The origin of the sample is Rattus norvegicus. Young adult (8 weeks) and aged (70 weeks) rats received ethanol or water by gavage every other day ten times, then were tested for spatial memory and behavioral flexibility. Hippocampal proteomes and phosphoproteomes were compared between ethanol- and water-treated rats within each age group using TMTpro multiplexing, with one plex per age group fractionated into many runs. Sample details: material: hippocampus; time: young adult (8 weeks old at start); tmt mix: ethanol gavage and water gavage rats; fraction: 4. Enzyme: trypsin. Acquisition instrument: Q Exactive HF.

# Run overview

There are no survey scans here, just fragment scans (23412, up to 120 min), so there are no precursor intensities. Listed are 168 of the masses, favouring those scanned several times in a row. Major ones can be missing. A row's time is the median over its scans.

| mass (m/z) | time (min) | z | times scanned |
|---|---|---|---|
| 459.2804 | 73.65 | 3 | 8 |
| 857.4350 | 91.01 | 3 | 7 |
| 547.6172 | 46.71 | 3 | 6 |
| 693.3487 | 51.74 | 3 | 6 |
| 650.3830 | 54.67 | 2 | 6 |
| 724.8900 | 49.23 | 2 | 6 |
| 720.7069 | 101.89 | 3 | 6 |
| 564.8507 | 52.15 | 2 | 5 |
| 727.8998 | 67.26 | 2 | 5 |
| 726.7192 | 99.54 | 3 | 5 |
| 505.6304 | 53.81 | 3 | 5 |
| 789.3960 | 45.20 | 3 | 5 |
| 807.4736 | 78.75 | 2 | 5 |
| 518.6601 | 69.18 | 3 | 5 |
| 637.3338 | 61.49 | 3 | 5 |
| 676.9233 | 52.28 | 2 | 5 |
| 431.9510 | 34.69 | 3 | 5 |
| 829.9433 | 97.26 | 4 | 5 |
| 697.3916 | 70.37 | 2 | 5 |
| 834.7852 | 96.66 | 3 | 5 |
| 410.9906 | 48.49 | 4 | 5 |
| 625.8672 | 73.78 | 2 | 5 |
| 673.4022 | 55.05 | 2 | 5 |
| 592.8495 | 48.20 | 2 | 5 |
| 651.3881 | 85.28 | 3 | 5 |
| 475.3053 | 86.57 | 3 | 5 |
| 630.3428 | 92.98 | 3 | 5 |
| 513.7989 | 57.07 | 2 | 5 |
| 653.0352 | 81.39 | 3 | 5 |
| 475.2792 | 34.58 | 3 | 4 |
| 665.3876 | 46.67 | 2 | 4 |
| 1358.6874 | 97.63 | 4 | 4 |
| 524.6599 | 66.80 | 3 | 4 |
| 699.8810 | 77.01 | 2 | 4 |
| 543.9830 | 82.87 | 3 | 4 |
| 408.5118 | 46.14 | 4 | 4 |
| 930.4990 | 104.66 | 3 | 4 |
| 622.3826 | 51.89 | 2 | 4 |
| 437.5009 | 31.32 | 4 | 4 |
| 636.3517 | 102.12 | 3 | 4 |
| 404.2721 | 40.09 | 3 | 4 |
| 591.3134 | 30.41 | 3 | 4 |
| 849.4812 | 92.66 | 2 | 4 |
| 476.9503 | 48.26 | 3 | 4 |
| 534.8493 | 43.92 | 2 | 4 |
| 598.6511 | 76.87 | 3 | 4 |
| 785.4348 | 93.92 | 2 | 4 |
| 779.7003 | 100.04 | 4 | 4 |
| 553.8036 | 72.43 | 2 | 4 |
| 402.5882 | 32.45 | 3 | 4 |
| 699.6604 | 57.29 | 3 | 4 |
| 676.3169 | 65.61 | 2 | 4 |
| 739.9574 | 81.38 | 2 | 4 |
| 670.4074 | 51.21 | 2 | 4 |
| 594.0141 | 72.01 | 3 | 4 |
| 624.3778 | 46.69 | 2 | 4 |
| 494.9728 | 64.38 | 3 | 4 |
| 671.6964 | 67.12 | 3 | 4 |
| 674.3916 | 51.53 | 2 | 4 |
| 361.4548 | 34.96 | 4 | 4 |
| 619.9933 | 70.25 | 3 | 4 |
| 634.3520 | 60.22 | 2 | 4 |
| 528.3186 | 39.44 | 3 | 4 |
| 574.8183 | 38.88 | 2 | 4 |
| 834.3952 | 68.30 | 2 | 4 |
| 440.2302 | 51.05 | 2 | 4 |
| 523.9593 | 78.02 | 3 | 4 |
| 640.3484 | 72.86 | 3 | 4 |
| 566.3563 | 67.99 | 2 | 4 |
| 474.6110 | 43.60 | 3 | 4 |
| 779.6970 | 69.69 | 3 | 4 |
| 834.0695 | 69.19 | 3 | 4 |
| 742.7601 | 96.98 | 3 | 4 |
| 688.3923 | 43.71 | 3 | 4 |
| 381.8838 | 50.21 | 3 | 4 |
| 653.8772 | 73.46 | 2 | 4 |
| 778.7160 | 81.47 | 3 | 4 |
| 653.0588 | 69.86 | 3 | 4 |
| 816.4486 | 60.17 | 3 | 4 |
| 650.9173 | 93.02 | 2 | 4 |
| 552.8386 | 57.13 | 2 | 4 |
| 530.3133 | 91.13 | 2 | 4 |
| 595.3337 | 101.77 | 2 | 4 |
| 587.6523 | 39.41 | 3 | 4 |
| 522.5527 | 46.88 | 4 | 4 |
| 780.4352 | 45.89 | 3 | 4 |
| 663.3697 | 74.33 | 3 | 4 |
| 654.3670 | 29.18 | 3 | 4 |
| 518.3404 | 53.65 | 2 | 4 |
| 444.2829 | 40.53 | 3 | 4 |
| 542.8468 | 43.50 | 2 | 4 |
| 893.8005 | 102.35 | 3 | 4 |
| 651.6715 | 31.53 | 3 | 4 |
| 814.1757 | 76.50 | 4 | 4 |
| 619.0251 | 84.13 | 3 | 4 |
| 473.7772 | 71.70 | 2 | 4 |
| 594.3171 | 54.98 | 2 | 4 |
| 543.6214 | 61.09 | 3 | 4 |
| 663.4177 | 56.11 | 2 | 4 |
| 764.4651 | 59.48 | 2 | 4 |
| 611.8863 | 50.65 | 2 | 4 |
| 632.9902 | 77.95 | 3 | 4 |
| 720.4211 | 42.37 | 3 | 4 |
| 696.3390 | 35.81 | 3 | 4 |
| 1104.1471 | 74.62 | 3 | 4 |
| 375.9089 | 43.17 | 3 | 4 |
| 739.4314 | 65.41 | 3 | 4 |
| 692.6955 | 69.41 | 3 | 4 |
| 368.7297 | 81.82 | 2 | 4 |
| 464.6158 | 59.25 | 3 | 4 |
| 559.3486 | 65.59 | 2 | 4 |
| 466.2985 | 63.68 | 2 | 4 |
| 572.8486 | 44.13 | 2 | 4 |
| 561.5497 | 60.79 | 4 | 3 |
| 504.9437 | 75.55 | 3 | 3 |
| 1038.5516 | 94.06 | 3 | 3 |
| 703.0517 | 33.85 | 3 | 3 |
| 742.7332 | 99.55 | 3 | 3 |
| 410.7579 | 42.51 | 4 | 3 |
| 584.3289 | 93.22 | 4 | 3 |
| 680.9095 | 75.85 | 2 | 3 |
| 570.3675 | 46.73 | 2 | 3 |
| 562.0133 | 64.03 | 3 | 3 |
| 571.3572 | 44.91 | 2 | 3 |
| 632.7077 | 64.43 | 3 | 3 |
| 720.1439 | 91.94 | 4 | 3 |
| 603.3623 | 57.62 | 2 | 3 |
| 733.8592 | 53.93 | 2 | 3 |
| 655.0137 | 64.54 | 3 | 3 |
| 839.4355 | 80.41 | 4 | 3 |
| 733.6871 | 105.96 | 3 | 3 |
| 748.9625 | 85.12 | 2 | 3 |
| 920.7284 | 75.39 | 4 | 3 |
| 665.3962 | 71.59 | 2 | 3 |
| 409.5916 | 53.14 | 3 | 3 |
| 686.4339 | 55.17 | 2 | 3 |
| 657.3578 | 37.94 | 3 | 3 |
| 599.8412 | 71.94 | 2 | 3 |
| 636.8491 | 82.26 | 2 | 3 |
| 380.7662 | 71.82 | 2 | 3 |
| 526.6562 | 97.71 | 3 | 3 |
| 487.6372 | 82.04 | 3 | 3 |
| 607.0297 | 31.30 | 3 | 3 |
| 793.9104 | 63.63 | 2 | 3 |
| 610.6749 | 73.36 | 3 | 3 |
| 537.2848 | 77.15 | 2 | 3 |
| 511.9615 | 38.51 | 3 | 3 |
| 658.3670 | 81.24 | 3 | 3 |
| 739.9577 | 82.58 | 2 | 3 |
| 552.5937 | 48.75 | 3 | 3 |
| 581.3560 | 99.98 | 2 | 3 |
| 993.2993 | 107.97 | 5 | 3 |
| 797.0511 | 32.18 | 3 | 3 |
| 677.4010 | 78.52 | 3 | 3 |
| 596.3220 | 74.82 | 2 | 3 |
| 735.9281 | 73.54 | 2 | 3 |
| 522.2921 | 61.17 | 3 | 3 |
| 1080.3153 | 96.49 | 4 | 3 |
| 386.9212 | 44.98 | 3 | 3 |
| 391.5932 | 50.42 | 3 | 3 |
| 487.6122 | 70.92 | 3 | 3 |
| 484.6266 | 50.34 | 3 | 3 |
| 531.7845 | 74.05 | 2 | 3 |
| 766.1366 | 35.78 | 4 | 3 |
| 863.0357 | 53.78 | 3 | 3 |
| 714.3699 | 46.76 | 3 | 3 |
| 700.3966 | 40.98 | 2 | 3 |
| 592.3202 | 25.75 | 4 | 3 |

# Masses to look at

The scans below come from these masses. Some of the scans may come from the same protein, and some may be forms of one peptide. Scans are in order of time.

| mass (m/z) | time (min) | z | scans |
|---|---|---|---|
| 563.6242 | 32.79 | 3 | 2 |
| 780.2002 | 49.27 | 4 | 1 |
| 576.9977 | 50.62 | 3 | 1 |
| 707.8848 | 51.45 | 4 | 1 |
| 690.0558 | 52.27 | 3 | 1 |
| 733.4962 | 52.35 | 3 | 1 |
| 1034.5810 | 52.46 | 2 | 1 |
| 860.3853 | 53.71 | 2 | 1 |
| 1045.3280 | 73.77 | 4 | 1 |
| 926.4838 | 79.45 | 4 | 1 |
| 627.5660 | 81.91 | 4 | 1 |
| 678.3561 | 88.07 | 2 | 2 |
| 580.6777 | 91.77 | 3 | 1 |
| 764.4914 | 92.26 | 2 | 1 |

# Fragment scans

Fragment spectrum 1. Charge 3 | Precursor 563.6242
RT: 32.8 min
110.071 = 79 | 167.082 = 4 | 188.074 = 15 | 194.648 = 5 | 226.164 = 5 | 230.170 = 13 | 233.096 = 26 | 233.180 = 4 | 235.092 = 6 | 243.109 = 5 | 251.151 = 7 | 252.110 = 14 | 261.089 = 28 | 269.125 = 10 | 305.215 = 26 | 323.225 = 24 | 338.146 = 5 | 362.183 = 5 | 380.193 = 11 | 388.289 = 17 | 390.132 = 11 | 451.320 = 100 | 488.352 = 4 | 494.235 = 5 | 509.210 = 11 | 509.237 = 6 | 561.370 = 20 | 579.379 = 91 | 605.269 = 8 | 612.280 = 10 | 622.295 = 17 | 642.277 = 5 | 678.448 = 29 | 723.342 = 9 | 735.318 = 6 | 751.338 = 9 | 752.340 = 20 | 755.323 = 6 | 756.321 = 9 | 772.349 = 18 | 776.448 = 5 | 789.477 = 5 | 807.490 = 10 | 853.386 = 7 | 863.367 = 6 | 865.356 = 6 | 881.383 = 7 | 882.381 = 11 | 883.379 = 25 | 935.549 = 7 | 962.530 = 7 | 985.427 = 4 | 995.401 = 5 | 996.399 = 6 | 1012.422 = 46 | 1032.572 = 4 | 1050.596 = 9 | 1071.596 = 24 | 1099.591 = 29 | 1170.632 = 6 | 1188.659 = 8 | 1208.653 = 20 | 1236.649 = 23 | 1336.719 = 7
Assignment: MEELHNQEVQK(tmtpro)
ID confidence: 0.99
From: Non-POU domain-containing octamer-binding protein (Nono, Q5FVM4)
Peak identities: 451.320 y1 | 226.164 y1^2 | 579.379 y2 | 678.448 y3 | 807.490 y4 | 935.549 y5 | 261.089 b2 | 390.132 b3 | 882.381 b7 | 561.370 y2-H2O | 789.477 y4-H2O | 1032.572 y6-NH3 | 865.356 b7-NH3 | 233.096 a2 | 243.109 internal-NQ | 251.151 internal-LH | 252.110 internal-HN | 362.183 internal-ELH-H2O | 380.193 internal-ELH | 494.235 internal-ELHN | 509.210 internal-HNQE | 509.237 internal-EELH | 110.071 immonium H | 305.215 intact tag

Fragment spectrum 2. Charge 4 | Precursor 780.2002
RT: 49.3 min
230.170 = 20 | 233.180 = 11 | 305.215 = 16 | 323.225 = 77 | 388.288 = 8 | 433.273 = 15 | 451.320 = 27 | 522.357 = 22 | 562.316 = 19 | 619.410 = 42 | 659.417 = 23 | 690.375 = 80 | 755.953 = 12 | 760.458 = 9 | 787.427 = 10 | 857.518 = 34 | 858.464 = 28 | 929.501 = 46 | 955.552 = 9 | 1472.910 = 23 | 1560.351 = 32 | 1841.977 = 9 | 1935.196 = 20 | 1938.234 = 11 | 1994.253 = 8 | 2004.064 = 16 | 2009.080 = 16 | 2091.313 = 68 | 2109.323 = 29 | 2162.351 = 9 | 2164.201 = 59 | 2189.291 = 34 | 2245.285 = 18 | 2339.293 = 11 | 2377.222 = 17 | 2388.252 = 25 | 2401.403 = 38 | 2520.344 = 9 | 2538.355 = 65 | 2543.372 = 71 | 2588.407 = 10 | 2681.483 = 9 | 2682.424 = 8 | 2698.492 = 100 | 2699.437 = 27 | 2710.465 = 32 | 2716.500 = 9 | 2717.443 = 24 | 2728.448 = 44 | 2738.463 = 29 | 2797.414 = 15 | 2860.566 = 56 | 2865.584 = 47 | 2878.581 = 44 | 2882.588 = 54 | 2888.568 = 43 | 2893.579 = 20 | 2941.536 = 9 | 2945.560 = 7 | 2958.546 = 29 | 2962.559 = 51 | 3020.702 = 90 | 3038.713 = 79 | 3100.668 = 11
Assignment: (tmtpro)-QEQPAAPGPATTK(tmtpro)K(tmtpro)T(ph)PAK(tmtpro)
ID confidence: 0.70
Alternatives: (tmtpro)-QEQPAAPGPAT(ph)TK(tmtpro)K(tmtpro)TPAK(tmtpro), probability 0.15; (tmtpro)-QEQPAAPGPATT(ph)K(tmtpro)K(tmtpro)TPAK(tmtpro), probability 0.10
The fragments leave the site open.
From: Cell cycle exit and neuronal differentiation protein 1 (Cend1, Q5FVI4)
Peak identities for the leading candidate: 451.320 y1 | 522.357 y2 | 619.410 y3 | 2189.291 y12 | 433.273 b1 | 562.316 b2 | 690.375 b3 | 787.427 b4 | 858.464 b5 | 929.501 b6 | 1994.253 y11-H3PO4 | 2091.313 y12-H3PO4 | 2162.351 y13-H3PO4 | 2401.403 b15-H3PO4 | 305.215 intact tag

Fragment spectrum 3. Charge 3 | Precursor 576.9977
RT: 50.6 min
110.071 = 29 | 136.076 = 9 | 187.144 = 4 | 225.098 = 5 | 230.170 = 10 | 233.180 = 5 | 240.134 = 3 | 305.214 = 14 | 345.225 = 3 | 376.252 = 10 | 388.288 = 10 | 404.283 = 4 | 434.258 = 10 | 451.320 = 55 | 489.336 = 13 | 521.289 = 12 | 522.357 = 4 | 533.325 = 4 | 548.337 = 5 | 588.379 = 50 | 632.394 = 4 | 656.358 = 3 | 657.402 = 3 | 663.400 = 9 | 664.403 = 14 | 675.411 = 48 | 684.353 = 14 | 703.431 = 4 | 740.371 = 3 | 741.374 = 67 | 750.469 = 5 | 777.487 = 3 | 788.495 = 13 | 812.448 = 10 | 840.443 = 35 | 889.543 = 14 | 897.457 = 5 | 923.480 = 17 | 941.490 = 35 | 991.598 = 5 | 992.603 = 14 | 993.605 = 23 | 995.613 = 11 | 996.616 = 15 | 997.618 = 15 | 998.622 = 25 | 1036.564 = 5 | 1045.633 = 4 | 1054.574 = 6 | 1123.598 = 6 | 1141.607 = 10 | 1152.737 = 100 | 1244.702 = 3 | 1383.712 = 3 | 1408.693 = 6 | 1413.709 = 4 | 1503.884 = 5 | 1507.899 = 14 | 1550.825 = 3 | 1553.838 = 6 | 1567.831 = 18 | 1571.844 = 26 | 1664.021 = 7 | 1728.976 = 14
Assignment: (tmtpro)-ESYGVTLSHK(tmtpro)
ID confidence: 0.99
From: OCIA domain-containing protein 1 (Ociad1, Q5XIG4)
Peak identities: 451.320 y1 | 588.379 y2 | 675.411 y3 | 788.495 y4 | 889.543 y5 | 1045.633 y7 | 434.258 b1 | 521.289 b2 | 684.353 b3 | 741.374 b4 | 840.443 b5 | 941.490 b6 | 1054.574 b7 | 1141.607 b8 | 657.402 y3-H2O | 923.480 b6-H2O | 1036.564 b7-H2O | 1123.598 b8-H2O | 656.358 a3 | 812.448 a5 | 1728.976 precursor | 225.098 internal-SH | 110.071 immonium H | 136.076 immonium Y | 305.214 intact tag

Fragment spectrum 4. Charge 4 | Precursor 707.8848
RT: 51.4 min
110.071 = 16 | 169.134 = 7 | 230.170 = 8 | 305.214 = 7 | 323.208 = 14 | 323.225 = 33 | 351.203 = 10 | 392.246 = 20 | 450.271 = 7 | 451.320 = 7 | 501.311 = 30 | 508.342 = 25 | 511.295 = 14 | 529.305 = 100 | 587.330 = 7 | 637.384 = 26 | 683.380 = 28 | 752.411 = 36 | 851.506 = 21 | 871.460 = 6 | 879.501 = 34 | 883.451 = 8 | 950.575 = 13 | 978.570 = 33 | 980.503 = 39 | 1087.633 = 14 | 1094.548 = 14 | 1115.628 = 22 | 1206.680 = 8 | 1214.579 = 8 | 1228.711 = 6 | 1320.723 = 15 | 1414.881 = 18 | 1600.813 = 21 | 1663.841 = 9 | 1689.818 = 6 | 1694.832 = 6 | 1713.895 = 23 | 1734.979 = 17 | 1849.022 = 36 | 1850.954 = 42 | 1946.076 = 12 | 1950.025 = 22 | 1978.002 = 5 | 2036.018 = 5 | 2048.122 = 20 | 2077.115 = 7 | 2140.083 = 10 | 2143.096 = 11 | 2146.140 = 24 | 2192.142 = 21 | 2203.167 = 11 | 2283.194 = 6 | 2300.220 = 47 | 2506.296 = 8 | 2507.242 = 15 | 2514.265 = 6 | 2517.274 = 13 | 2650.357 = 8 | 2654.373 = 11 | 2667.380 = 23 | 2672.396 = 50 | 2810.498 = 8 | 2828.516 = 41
Assignment: not identified

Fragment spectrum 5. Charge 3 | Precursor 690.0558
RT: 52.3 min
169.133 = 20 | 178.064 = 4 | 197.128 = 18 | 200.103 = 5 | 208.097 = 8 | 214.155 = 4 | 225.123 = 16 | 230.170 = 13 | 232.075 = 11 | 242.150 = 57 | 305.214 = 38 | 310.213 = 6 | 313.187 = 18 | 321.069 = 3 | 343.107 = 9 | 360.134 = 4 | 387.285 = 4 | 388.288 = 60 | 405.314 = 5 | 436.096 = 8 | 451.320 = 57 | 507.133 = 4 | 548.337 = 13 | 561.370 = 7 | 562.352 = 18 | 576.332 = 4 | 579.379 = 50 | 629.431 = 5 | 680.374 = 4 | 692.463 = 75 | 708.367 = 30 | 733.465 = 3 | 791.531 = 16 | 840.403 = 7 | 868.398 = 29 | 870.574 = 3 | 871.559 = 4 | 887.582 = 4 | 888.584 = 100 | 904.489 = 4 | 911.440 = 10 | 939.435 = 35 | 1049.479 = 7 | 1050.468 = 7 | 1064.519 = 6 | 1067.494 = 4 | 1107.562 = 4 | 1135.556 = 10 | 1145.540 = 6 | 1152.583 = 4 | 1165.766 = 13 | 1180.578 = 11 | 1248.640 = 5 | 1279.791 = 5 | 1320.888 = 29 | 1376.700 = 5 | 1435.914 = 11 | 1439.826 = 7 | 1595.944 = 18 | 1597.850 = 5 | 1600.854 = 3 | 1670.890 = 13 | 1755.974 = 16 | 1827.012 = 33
Assignment: LQAC(cam)C(cam)DK(tmtpro)PVLQK(tmtpro)
ID confidence: 0.99
From: Albumin (Alb, P02770)
Peak identities: 451.320 y1 | 579.379 y2 | 692.463 y3 | 791.531 y4 | 888.584 y5 | 1320.888 y6 | 1435.914 y7 | 1595.944 y8 | 1755.974 y9 | 1827.012 y10 | 242.150 b2 | 313.187 b3 | 1180.578 b7 | 1376.700 b9 | 561.370 y2-H2O | 562.352 y2-NH3 | 871.559 y5-NH3 | 225.123 b2-NH3 | 214.155 a2 | 1152.583 a7 | 169.133 internal-PV-CO | 197.128 internal-PV | 200.103 internal-QA | 232.075 internal-AC(cam) | 310.213 internal-PVL | 321.069 internal-C(cam)C(cam) | 360.134 internal-QAC(cam) | 436.096 internal-C(cam)C(cam)D | 507.133 internal-AC(cam)C(cam)D | 548.337 internal-DK(tmtpro) | 629.431 internal-K(tmtpro)PV | 708.367 internal-C(cam)DK(tmtpro) | 868.398 internal-C(cam)C(cam)DK(tmtpro) | 305.214 intact tag

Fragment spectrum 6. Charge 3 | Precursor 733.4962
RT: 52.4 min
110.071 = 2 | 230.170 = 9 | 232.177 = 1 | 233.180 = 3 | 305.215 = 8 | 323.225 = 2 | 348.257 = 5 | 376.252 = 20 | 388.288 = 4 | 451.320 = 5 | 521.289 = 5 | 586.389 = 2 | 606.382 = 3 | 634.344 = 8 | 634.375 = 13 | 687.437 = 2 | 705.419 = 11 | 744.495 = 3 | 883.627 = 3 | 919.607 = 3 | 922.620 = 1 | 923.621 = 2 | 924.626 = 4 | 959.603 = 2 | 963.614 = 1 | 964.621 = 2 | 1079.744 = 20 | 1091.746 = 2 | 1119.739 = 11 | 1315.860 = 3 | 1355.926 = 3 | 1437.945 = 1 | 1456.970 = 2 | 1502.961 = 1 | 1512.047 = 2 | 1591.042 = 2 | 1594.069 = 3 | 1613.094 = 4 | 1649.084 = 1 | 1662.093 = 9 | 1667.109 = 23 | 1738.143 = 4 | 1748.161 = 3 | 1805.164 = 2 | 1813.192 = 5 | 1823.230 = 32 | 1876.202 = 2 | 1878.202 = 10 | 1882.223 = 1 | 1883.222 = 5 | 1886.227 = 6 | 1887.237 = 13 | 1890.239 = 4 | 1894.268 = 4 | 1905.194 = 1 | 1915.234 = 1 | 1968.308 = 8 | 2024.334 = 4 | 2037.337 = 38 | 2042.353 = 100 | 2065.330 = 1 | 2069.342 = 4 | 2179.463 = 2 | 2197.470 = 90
Assignment: (tmtpro)-APLTK(tmtpro)PVK(tmtpro)K(tmtpro)
ID confidence: 0.99
From: Cell cycle exit and neuronal differentiation protein 1 (Cend1, Q5FVI4)
Peak identities: 451.320 y1 | 883.627 y2 | 1079.744 y4 | 1512.047 y5 | 1613.094 y6 | 1823.230 y8 | 376.252 b1 | 586.389 b3 | 687.437 b4 | 1119.739 b5 | 1315.860 b7 | 1748.161 b8 | 348.257 a1 | 1091.746 a5 | 744.495 internal-PLTK(tmtpro) | 305.215 intact tag

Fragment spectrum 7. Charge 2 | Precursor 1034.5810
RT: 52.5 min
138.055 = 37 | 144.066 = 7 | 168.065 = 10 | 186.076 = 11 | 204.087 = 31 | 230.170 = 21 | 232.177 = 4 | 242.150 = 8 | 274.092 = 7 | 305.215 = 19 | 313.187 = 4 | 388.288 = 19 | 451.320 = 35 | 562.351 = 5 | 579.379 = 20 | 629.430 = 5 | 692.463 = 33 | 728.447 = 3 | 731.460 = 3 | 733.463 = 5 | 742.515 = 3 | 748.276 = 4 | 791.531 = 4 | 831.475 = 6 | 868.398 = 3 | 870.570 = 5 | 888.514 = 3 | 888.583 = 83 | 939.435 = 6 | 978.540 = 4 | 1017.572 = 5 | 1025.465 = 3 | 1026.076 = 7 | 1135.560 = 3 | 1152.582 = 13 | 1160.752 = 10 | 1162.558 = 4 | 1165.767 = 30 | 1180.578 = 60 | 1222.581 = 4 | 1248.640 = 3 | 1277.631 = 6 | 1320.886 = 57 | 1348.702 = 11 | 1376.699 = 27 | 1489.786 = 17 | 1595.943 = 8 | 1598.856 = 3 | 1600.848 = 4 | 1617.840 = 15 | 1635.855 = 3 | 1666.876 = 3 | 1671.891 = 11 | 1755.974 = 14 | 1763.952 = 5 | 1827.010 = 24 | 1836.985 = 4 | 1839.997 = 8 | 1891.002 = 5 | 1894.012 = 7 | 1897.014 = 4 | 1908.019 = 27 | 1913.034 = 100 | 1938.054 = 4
The same neutral mass as scan 5, in a different charge state and at about the same time. Recurring here: scan 5's y2, y3, y4, y5, y6, y8, y9 and y10.
Assignment: LQAC(cam)C(cam)DK(tmtpro)PVLQK(tmtpro)
ID confidence: 0.99
From: Albumin (Alb, P02770)
Peak identities: 451.320 y1 | 579.379 y2 | 692.463 y3 | 791.531 y4 | 888.583 y5 | 1320.886 y6 | 1595.943 y8 | 1755.974 y9 | 1827.010 y10 | 242.150 b2 | 313.187 b3 | 748.276 b6 | 1180.578 b7 | 1277.631 b8 | 1376.699 b9 | 1489.786 b10 | 1617.840 b11 | 562.351 y2-NH3 | 1938.054 y11-NH3 | 1162.558 b7-H2O | 1152.582 a7 | 1348.702 a9 | 1026.076 precursor-NH3^2 | 629.430 internal-K(tmtpro)PV | 742.515 internal-K(tmtpro)PVL | 868.398 internal-C(cam)C(cam)DK(tmtpro) | 305.215 intact tag

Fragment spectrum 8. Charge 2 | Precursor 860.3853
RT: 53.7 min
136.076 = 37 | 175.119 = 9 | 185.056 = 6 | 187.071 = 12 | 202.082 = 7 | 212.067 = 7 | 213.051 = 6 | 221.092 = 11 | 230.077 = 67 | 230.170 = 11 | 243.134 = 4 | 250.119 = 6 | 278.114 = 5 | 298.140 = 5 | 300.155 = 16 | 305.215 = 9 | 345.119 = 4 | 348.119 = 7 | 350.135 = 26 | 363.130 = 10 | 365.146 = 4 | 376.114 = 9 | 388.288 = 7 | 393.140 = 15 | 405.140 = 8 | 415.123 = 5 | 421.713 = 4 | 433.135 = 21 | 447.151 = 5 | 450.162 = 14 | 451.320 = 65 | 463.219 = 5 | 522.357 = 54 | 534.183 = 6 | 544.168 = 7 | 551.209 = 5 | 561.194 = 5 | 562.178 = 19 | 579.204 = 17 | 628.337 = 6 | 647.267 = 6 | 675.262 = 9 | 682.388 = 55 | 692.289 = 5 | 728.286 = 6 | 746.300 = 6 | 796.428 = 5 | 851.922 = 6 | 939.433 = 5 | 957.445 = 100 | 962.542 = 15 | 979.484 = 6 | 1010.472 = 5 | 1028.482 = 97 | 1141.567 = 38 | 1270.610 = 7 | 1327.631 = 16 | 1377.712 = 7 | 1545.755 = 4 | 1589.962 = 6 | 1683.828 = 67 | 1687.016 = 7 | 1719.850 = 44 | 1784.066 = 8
Assignment: DNYGELADC(cam)C(cam)AK(tmtpro)
ID confidence: 0.99
From: Albumin (Alb, P02770)
Peak identities: 451.320 y1 | 522.357 y2 | 682.388 y3 | 957.445 y5 | 1028.482 y6 | 1141.567 y7 | 1270.610 y8 | 1327.631 y9 | 230.077 b2 | 393.140 b3 | 450.162 b4 | 579.204 b5 | 692.289 b6 | 939.433 y5-H2O | 1010.472 y6-H2O | 212.067 b2-H2O | 213.051 b2-NH3 | 376.114 b3-NH3 | 433.135 b4-NH3 | 561.194 b5-H2O | 562.178 b5-NH3 | 675.262 b6-NH3 | 746.300 b7-NH3 | 202.082 a2 | 365.146 a3 | 551.209 a5 | 187.071 internal-GE | 221.092 internal-YG | 243.134 internal-EL | 250.119 internal-NY-CO | 278.114 internal-NY | 300.155 internal-GEL | 350.135 internal-YGE | 463.219 internal-YGEL | 136.076 immonium Y | 305.215 intact tag

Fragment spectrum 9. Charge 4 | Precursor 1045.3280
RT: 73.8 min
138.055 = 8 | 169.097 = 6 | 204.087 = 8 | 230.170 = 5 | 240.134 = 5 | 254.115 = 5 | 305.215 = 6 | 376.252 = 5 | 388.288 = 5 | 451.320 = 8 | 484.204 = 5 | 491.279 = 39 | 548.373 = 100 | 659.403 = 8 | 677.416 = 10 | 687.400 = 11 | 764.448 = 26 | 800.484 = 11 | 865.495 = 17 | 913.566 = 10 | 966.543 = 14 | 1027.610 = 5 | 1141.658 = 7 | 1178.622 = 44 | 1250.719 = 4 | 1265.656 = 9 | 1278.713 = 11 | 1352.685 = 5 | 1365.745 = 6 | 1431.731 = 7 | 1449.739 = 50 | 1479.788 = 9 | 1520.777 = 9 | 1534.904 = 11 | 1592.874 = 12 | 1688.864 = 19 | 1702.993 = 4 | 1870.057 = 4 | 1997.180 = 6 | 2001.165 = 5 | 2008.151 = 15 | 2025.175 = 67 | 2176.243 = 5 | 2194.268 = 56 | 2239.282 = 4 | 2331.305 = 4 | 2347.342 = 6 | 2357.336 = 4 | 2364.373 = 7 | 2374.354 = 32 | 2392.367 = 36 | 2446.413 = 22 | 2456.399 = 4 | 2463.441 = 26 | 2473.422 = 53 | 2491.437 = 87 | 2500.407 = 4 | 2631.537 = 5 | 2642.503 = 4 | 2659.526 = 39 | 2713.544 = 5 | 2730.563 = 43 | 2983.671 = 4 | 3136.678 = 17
Assignment: (tmtpro)-ADPVLLNNHSNLK(tmtpro)PAPTVPAAPSSPDTTSEPK(tmtpro)
ID confidence: 0.99
From: Cell cycle exit and neuronal differentiation protein 1 (Cend1, Q5FVI4)
Peak identities: 451.320 y1 | 548.373 y2 | 677.416 y3 | 764.448 y4 | 865.495 y5 | 966.543 y6 | 1178.622 y8 | 1265.656 y9 | 1352.685 y10 | 1449.739 y11 | 1520.777 y12 | 1688.864 y14 | 376.252 b1 | 491.279 b2 | 687.400 b4 | 800.484 b5 | 913.566 b6 | 1027.610 b7 | 1141.658 b8 | 1278.713 b9 | 1365.745 b10 | 1479.788 b11 | 1592.874 b12 | 2025.175 b13 | 659.403 y3-H2O | 1431.731 y11-H2O | 2008.151 b13-NH3 | 2176.243 b15-NH3 | 2374.354 b17-NH3 | 2473.422 b18-NH3 | 2983.671 b24-NH3 | 1250.719 a9 | 1997.180 a13 | 169.097 internal-PA | 240.134 internal-PAA | 484.204 internal-PSSPD | 305.215 intact tag

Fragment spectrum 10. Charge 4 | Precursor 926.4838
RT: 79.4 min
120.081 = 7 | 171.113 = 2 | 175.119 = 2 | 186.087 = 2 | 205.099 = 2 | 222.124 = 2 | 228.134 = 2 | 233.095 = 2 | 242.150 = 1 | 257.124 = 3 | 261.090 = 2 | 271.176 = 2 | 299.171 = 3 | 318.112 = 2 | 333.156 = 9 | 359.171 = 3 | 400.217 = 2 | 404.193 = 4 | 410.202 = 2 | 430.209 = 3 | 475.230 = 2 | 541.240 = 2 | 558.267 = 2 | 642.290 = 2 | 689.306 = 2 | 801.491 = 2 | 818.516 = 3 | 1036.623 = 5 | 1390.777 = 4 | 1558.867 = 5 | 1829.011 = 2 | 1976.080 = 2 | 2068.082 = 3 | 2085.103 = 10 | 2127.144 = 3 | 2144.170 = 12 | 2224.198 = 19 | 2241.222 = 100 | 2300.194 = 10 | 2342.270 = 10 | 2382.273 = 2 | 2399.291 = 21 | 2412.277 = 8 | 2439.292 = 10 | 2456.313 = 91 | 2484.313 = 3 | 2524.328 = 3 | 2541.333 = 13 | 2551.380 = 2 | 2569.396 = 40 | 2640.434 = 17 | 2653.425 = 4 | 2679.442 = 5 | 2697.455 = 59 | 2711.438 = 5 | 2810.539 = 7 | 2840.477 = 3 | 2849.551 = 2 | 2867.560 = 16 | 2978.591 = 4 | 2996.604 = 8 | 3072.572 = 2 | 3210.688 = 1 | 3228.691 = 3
Assignment: FGQAATMEGIGAIGGTPPAFNRPAPGAEFAPNK(tmtpro)R
ID confidence: 0.99
From: Non-POU domain-containing octamer-binding protein (Nono, Q5FVM4)
Peak identities: 175.119 y1 | 818.516 y4 | 1036.623 y6 | 1390.777 y10 | 1558.867 y12 | 1829.011 y14 | 1976.080 y15 | 2144.170 y17 | 2241.222 y18 | 2342.270 y19 | 2399.291 y20 | 2456.313 y21 | 2569.396 y22 | 2640.434 y23 | 2697.455 y24 | 2810.539 y25 | 2867.560 y26 | 2996.604 y27 | 3228.691 y29 | 205.099 b2 | 333.156 b3 | 404.193 b4 | 475.230 b5 | 801.491 y4-NH3 | 2127.144 y17-NH3 | 2224.198 y18-NH3 | 2382.273 y20-NH3 | 2439.292 y21-NH3 | 2551.380 y22-H2O | 2679.442 y24-H2O | 2849.551 y26-H2O | 2978.591 y27-H2O | 3210.688 y29-H2O | 558.267 b6-H2O | 689.306 b7-H2O | 171.113 internal-GI | 186.087 internal-GQ | 228.134 internal-GIG | 233.095 internal-TM | 242.150 internal-IGA | 257.124 internal-GQA | 261.090 internal-ME | 299.171 internal-GIGA | 318.112 internal-MEG | 430.209 internal-PAFN | 120.081 immonium F

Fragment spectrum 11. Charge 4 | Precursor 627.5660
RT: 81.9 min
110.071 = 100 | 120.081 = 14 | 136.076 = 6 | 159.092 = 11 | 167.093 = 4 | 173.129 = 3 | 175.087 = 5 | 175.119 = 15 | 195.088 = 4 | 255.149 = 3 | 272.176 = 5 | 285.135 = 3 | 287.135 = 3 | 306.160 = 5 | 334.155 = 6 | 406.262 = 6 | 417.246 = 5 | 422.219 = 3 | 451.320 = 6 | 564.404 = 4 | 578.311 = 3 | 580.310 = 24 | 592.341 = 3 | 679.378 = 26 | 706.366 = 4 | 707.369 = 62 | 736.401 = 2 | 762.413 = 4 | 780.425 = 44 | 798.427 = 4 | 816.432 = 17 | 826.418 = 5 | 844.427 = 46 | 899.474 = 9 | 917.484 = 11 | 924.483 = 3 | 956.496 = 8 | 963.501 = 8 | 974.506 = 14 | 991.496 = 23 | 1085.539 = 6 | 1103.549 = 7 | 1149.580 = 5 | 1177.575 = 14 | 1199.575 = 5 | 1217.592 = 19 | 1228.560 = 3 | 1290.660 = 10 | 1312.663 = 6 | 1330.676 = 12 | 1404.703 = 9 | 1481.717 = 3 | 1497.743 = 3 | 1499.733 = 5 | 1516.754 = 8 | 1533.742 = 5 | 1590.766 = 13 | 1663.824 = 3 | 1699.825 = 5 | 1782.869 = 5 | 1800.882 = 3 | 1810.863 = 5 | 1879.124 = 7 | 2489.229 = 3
Assignment: (tmtpro)-TWDHFWLNEGHTVYLER
ID confidence: 0.99
From: Leukotriene A-4 hydrolase (Lta4h, P30349)
Peak identities: 175.119 y1 | 417.246 y3 | 580.310 y4 | 679.378 y5 | 780.425 y6 | 917.484 y7 | 974.506 y8 | 1103.549 y9 | 1217.592 y10 | 1330.676 y11 | 1516.754 y12 | 1663.824 y13 | 1800.882 y14 | 406.262 b1 | 592.341 b2 | 707.369 b3 | 844.427 b4 | 991.496 b5 | 1177.575 b6 | 1290.660 b7 | 1404.703 b8 | 1533.742 b9 | 1590.766 b10 | 287.135 y2-NH3 | 762.413 y6-H2O | 899.474 y7-H2O | 956.496 y8-H2O | 1085.539 y9-H2O | 1199.575 y10-H2O | 1312.663 y11-H2O | 1499.733 y12-NH3 | 1782.869 y14-H2O | 826.418 b4-H2O | 1810.863 b12-H2O | 816.432 a4 | 963.501 a5 | 1149.580 a6 | 167.093 internal-GH-CO | 195.088 internal-GH | 285.135 internal-HF | 306.160 internal-FW-CO | 334.155 internal-FW | 110.071 immonium H | 120.081 immonium F | 136.076 immonium Y | 159.092 immonium W

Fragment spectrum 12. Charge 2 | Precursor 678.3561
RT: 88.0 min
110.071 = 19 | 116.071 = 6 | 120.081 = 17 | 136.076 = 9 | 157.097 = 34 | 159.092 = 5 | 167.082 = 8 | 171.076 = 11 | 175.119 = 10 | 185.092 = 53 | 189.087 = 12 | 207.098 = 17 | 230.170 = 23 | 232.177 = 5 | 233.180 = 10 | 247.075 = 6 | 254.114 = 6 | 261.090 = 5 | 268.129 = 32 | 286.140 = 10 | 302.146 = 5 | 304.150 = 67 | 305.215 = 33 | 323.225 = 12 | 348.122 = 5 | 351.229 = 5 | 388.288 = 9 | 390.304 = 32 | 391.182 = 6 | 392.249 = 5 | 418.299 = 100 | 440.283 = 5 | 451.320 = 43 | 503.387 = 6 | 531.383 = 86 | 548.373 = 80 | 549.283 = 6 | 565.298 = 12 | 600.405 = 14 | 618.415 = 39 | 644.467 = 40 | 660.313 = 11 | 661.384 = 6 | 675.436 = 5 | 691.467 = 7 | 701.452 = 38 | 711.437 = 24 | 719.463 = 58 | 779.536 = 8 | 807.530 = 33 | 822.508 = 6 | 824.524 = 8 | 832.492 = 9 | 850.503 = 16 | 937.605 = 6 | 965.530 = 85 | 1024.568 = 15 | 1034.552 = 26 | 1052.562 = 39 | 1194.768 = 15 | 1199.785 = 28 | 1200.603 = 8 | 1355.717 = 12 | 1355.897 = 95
Assignment: (tmtpro)-ILSTMDSPST
ID confidence: 0.99
From: Acetyl-CoA carboxylase 1 (Acaca, P11497)
Peak identities: 207.098 y2 | 304.150 y3 | 391.182 y4 | 418.299 b1 | 531.383 b2 | 618.415 b3 | 719.463 b4 | 850.503 b5 | 965.530 b6 | 1052.562 b7 | 189.087 y2-H2O | 286.140 y3-H2O | 600.405 b3-H2O | 701.452 b4-H2O | 832.492 b5-H2O | 1034.552 b7-H2O | 390.304 a1 | 503.387 a2 | 691.467 a4 | 822.508 a5 | 1024.568 a7 | 157.097 internal-SP-CO | 167.082 internal-SP-H2O | 185.092 internal-SP | 247.075 internal-MD | 348.122 internal-TMD | 305.215 intact tag

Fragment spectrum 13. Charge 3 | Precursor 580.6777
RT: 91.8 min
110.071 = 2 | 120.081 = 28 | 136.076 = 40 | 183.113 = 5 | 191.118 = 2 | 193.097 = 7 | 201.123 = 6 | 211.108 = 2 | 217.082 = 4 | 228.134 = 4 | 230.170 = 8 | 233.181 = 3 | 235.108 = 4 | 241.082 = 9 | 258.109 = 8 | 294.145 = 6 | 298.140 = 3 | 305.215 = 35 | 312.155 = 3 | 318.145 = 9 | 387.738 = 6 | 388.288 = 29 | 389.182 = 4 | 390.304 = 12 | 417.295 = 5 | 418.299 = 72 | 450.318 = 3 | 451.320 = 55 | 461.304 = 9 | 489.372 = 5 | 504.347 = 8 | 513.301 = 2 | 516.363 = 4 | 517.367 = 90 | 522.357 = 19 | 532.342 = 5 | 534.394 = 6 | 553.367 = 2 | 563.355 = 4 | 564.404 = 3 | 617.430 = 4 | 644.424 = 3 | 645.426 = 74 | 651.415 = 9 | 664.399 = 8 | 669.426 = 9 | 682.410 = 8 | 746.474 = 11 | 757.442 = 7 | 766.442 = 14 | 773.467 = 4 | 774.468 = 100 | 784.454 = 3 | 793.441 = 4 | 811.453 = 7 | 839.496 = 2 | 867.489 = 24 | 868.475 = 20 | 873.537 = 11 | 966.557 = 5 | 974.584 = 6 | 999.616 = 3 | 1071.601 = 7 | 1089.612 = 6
Assignment: (tmtpro)-LVQEVTD(-h2o)FAK(tmtpro)
ID confidence: 0.70
Alternatives: (tmtpro)-LVQEVT(-h2o)DFAK(tmtpro), probability 0.10; none of these, probability 0.20
The fragments leave the site open.
From: Albumin (Alb, P02770)
Peak identities for the leading candidate: 451.320 y1 | 522.357 y2 | 669.426 y3 | 766.442 y4 | 867.489 y5 | 966.557 y6 | 418.299 b1 | 517.367 b2 | 645.426 b3 | 774.468 b4 | 873.537 b5 | 974.584 b6 | 1071.601 b7 | 504.347 y2-H2O | 651.415 y3-H2O | 757.442 b4-NH3 | 390.304 a1 | 489.372 a2 | 617.430 a3 | 746.474 a4 | 183.113 internal-VT-H2O | 201.123 internal-VT | 228.134 internal-VQ | 258.109 internal-QE | 298.140 internal-VTD(-h2o) | 120.081 immonium F | 305.215 intact tag

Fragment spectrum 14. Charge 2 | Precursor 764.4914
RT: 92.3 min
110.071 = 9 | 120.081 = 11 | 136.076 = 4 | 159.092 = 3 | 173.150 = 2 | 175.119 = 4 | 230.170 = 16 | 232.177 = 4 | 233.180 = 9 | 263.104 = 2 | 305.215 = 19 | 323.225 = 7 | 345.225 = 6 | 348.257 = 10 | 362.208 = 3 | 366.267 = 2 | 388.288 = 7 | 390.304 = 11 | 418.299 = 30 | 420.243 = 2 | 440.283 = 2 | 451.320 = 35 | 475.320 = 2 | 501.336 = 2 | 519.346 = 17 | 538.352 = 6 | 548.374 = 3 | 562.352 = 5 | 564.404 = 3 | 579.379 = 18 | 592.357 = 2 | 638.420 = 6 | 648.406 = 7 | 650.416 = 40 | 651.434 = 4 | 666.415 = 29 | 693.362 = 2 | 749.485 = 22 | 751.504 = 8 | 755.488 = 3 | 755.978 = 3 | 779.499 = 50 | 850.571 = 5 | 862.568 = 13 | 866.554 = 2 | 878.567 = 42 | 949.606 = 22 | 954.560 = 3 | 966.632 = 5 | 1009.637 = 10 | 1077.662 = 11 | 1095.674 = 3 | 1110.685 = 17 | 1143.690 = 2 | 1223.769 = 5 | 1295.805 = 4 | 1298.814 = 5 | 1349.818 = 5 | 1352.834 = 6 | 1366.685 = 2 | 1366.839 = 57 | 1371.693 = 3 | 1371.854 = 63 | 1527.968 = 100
Assignment: (tmtpro)-LTFLVAQK(tmtpro)
ID confidence: 0.99
From: Acetyl-CoA carboxylase 1 (Acaca, P11497)
Peak identities: 451.320 y1 | 579.379 y2 | 650.416 y3 | 749.485 y4 | 862.568 y5 | 1009.637 y6 | 1110.685 y7 | 418.299 b1 | 519.346 b2 | 666.415 b3 | 779.499 b4 | 878.567 b5 | 949.606 b6 | 1077.662 b7 | 562.352 y2-NH3 | 501.336 b2-H2O | 648.406 b3-H2O | 390.304 a1 | 638.420 a3 | 751.504 a4 | 850.571 a5 | 755.488 precursor-H2O^2 | 755.978 precursor-NH3^2 | 1527.968 precursor | 362.208 internal-TFL | 120.081 immonium F | 305.215 intact tag

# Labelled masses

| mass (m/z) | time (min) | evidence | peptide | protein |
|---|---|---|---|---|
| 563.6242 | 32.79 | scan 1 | MEELHNQEVQK(tmtpro) | Nono |
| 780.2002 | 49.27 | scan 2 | (tmtpro)-QEQPAAPGPATTK(tmtpro)K(tmtpro)T(ph)PAK(tmtpro) (site uncertain) | Cend1 |
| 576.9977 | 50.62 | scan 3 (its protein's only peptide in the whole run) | (tmtpro)-ESYGVTLSHK(tmtpro) | Ociad1 (rests on one peptide) |
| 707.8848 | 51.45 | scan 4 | unassigned | - |
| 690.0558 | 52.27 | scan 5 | LQAC(cam)C(cam)DK(tmtpro)PVLQK(tmtpro) | Alb |
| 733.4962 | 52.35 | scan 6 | (tmtpro)-APLTK(tmtpro)PVK(tmtpro)K(tmtpro) | Cend1 |
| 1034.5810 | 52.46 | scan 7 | LQAC(cam)C(cam)DK(tmtpro)PVLQK(tmtpro) | Alb |
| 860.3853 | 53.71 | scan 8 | DNYGELADC(cam)C(cam)AK(tmtpro) | Alb |
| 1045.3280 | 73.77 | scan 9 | (tmtpro)-ADPVLLNNHSNLK(tmtpro)PAPTVPAAPSSPDTTSEPK(tmtpro) | Cend1 |
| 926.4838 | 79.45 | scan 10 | FGQAATMEGIGAIGGTPPAFNRPAPGAEFAPNK(tmtpro)R | Nono |
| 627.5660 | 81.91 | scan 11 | (tmtpro)-TWDHFWLNEGHTVYLER | Lta4h |
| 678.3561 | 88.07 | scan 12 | (tmtpro)-ILSTMDSPST | Acaca |
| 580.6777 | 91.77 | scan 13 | (tmtpro)-LVQEVTD(-h2o)FAK(tmtpro) (site uncertain) | Alb |
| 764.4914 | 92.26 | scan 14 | (tmtpro)-LTFLVAQK(tmtpro) | Acaca |

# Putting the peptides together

- Scans 1 and 10: 2 peptides of Non-POU domain-containing octamer-binding protein (Nono, Q5FVM4). These scans cover residues 331-341 and 440-473 of its 476 residues.
- Scans 2, 6 and 9: 3 peptides of Cell cycle exit and neuronal differentiation protein 1 (Cend1, Q5FVI4). These scans cover residues 34-42 and 49-98 of its 149 residues.
- Scans 5, 7, 8 and 13: 3 peptides of Albumin (Alb, P02770). These scans cover residues 66-75, 106-117 and 299-310 of its 608 residues.
- Scans 12 and 14: 2 peptides of Acetyl-CoA carboxylase 1 (Acaca, P11497). These scans cover residues 1326-1333 and 2336-2345 of its 2345 residues.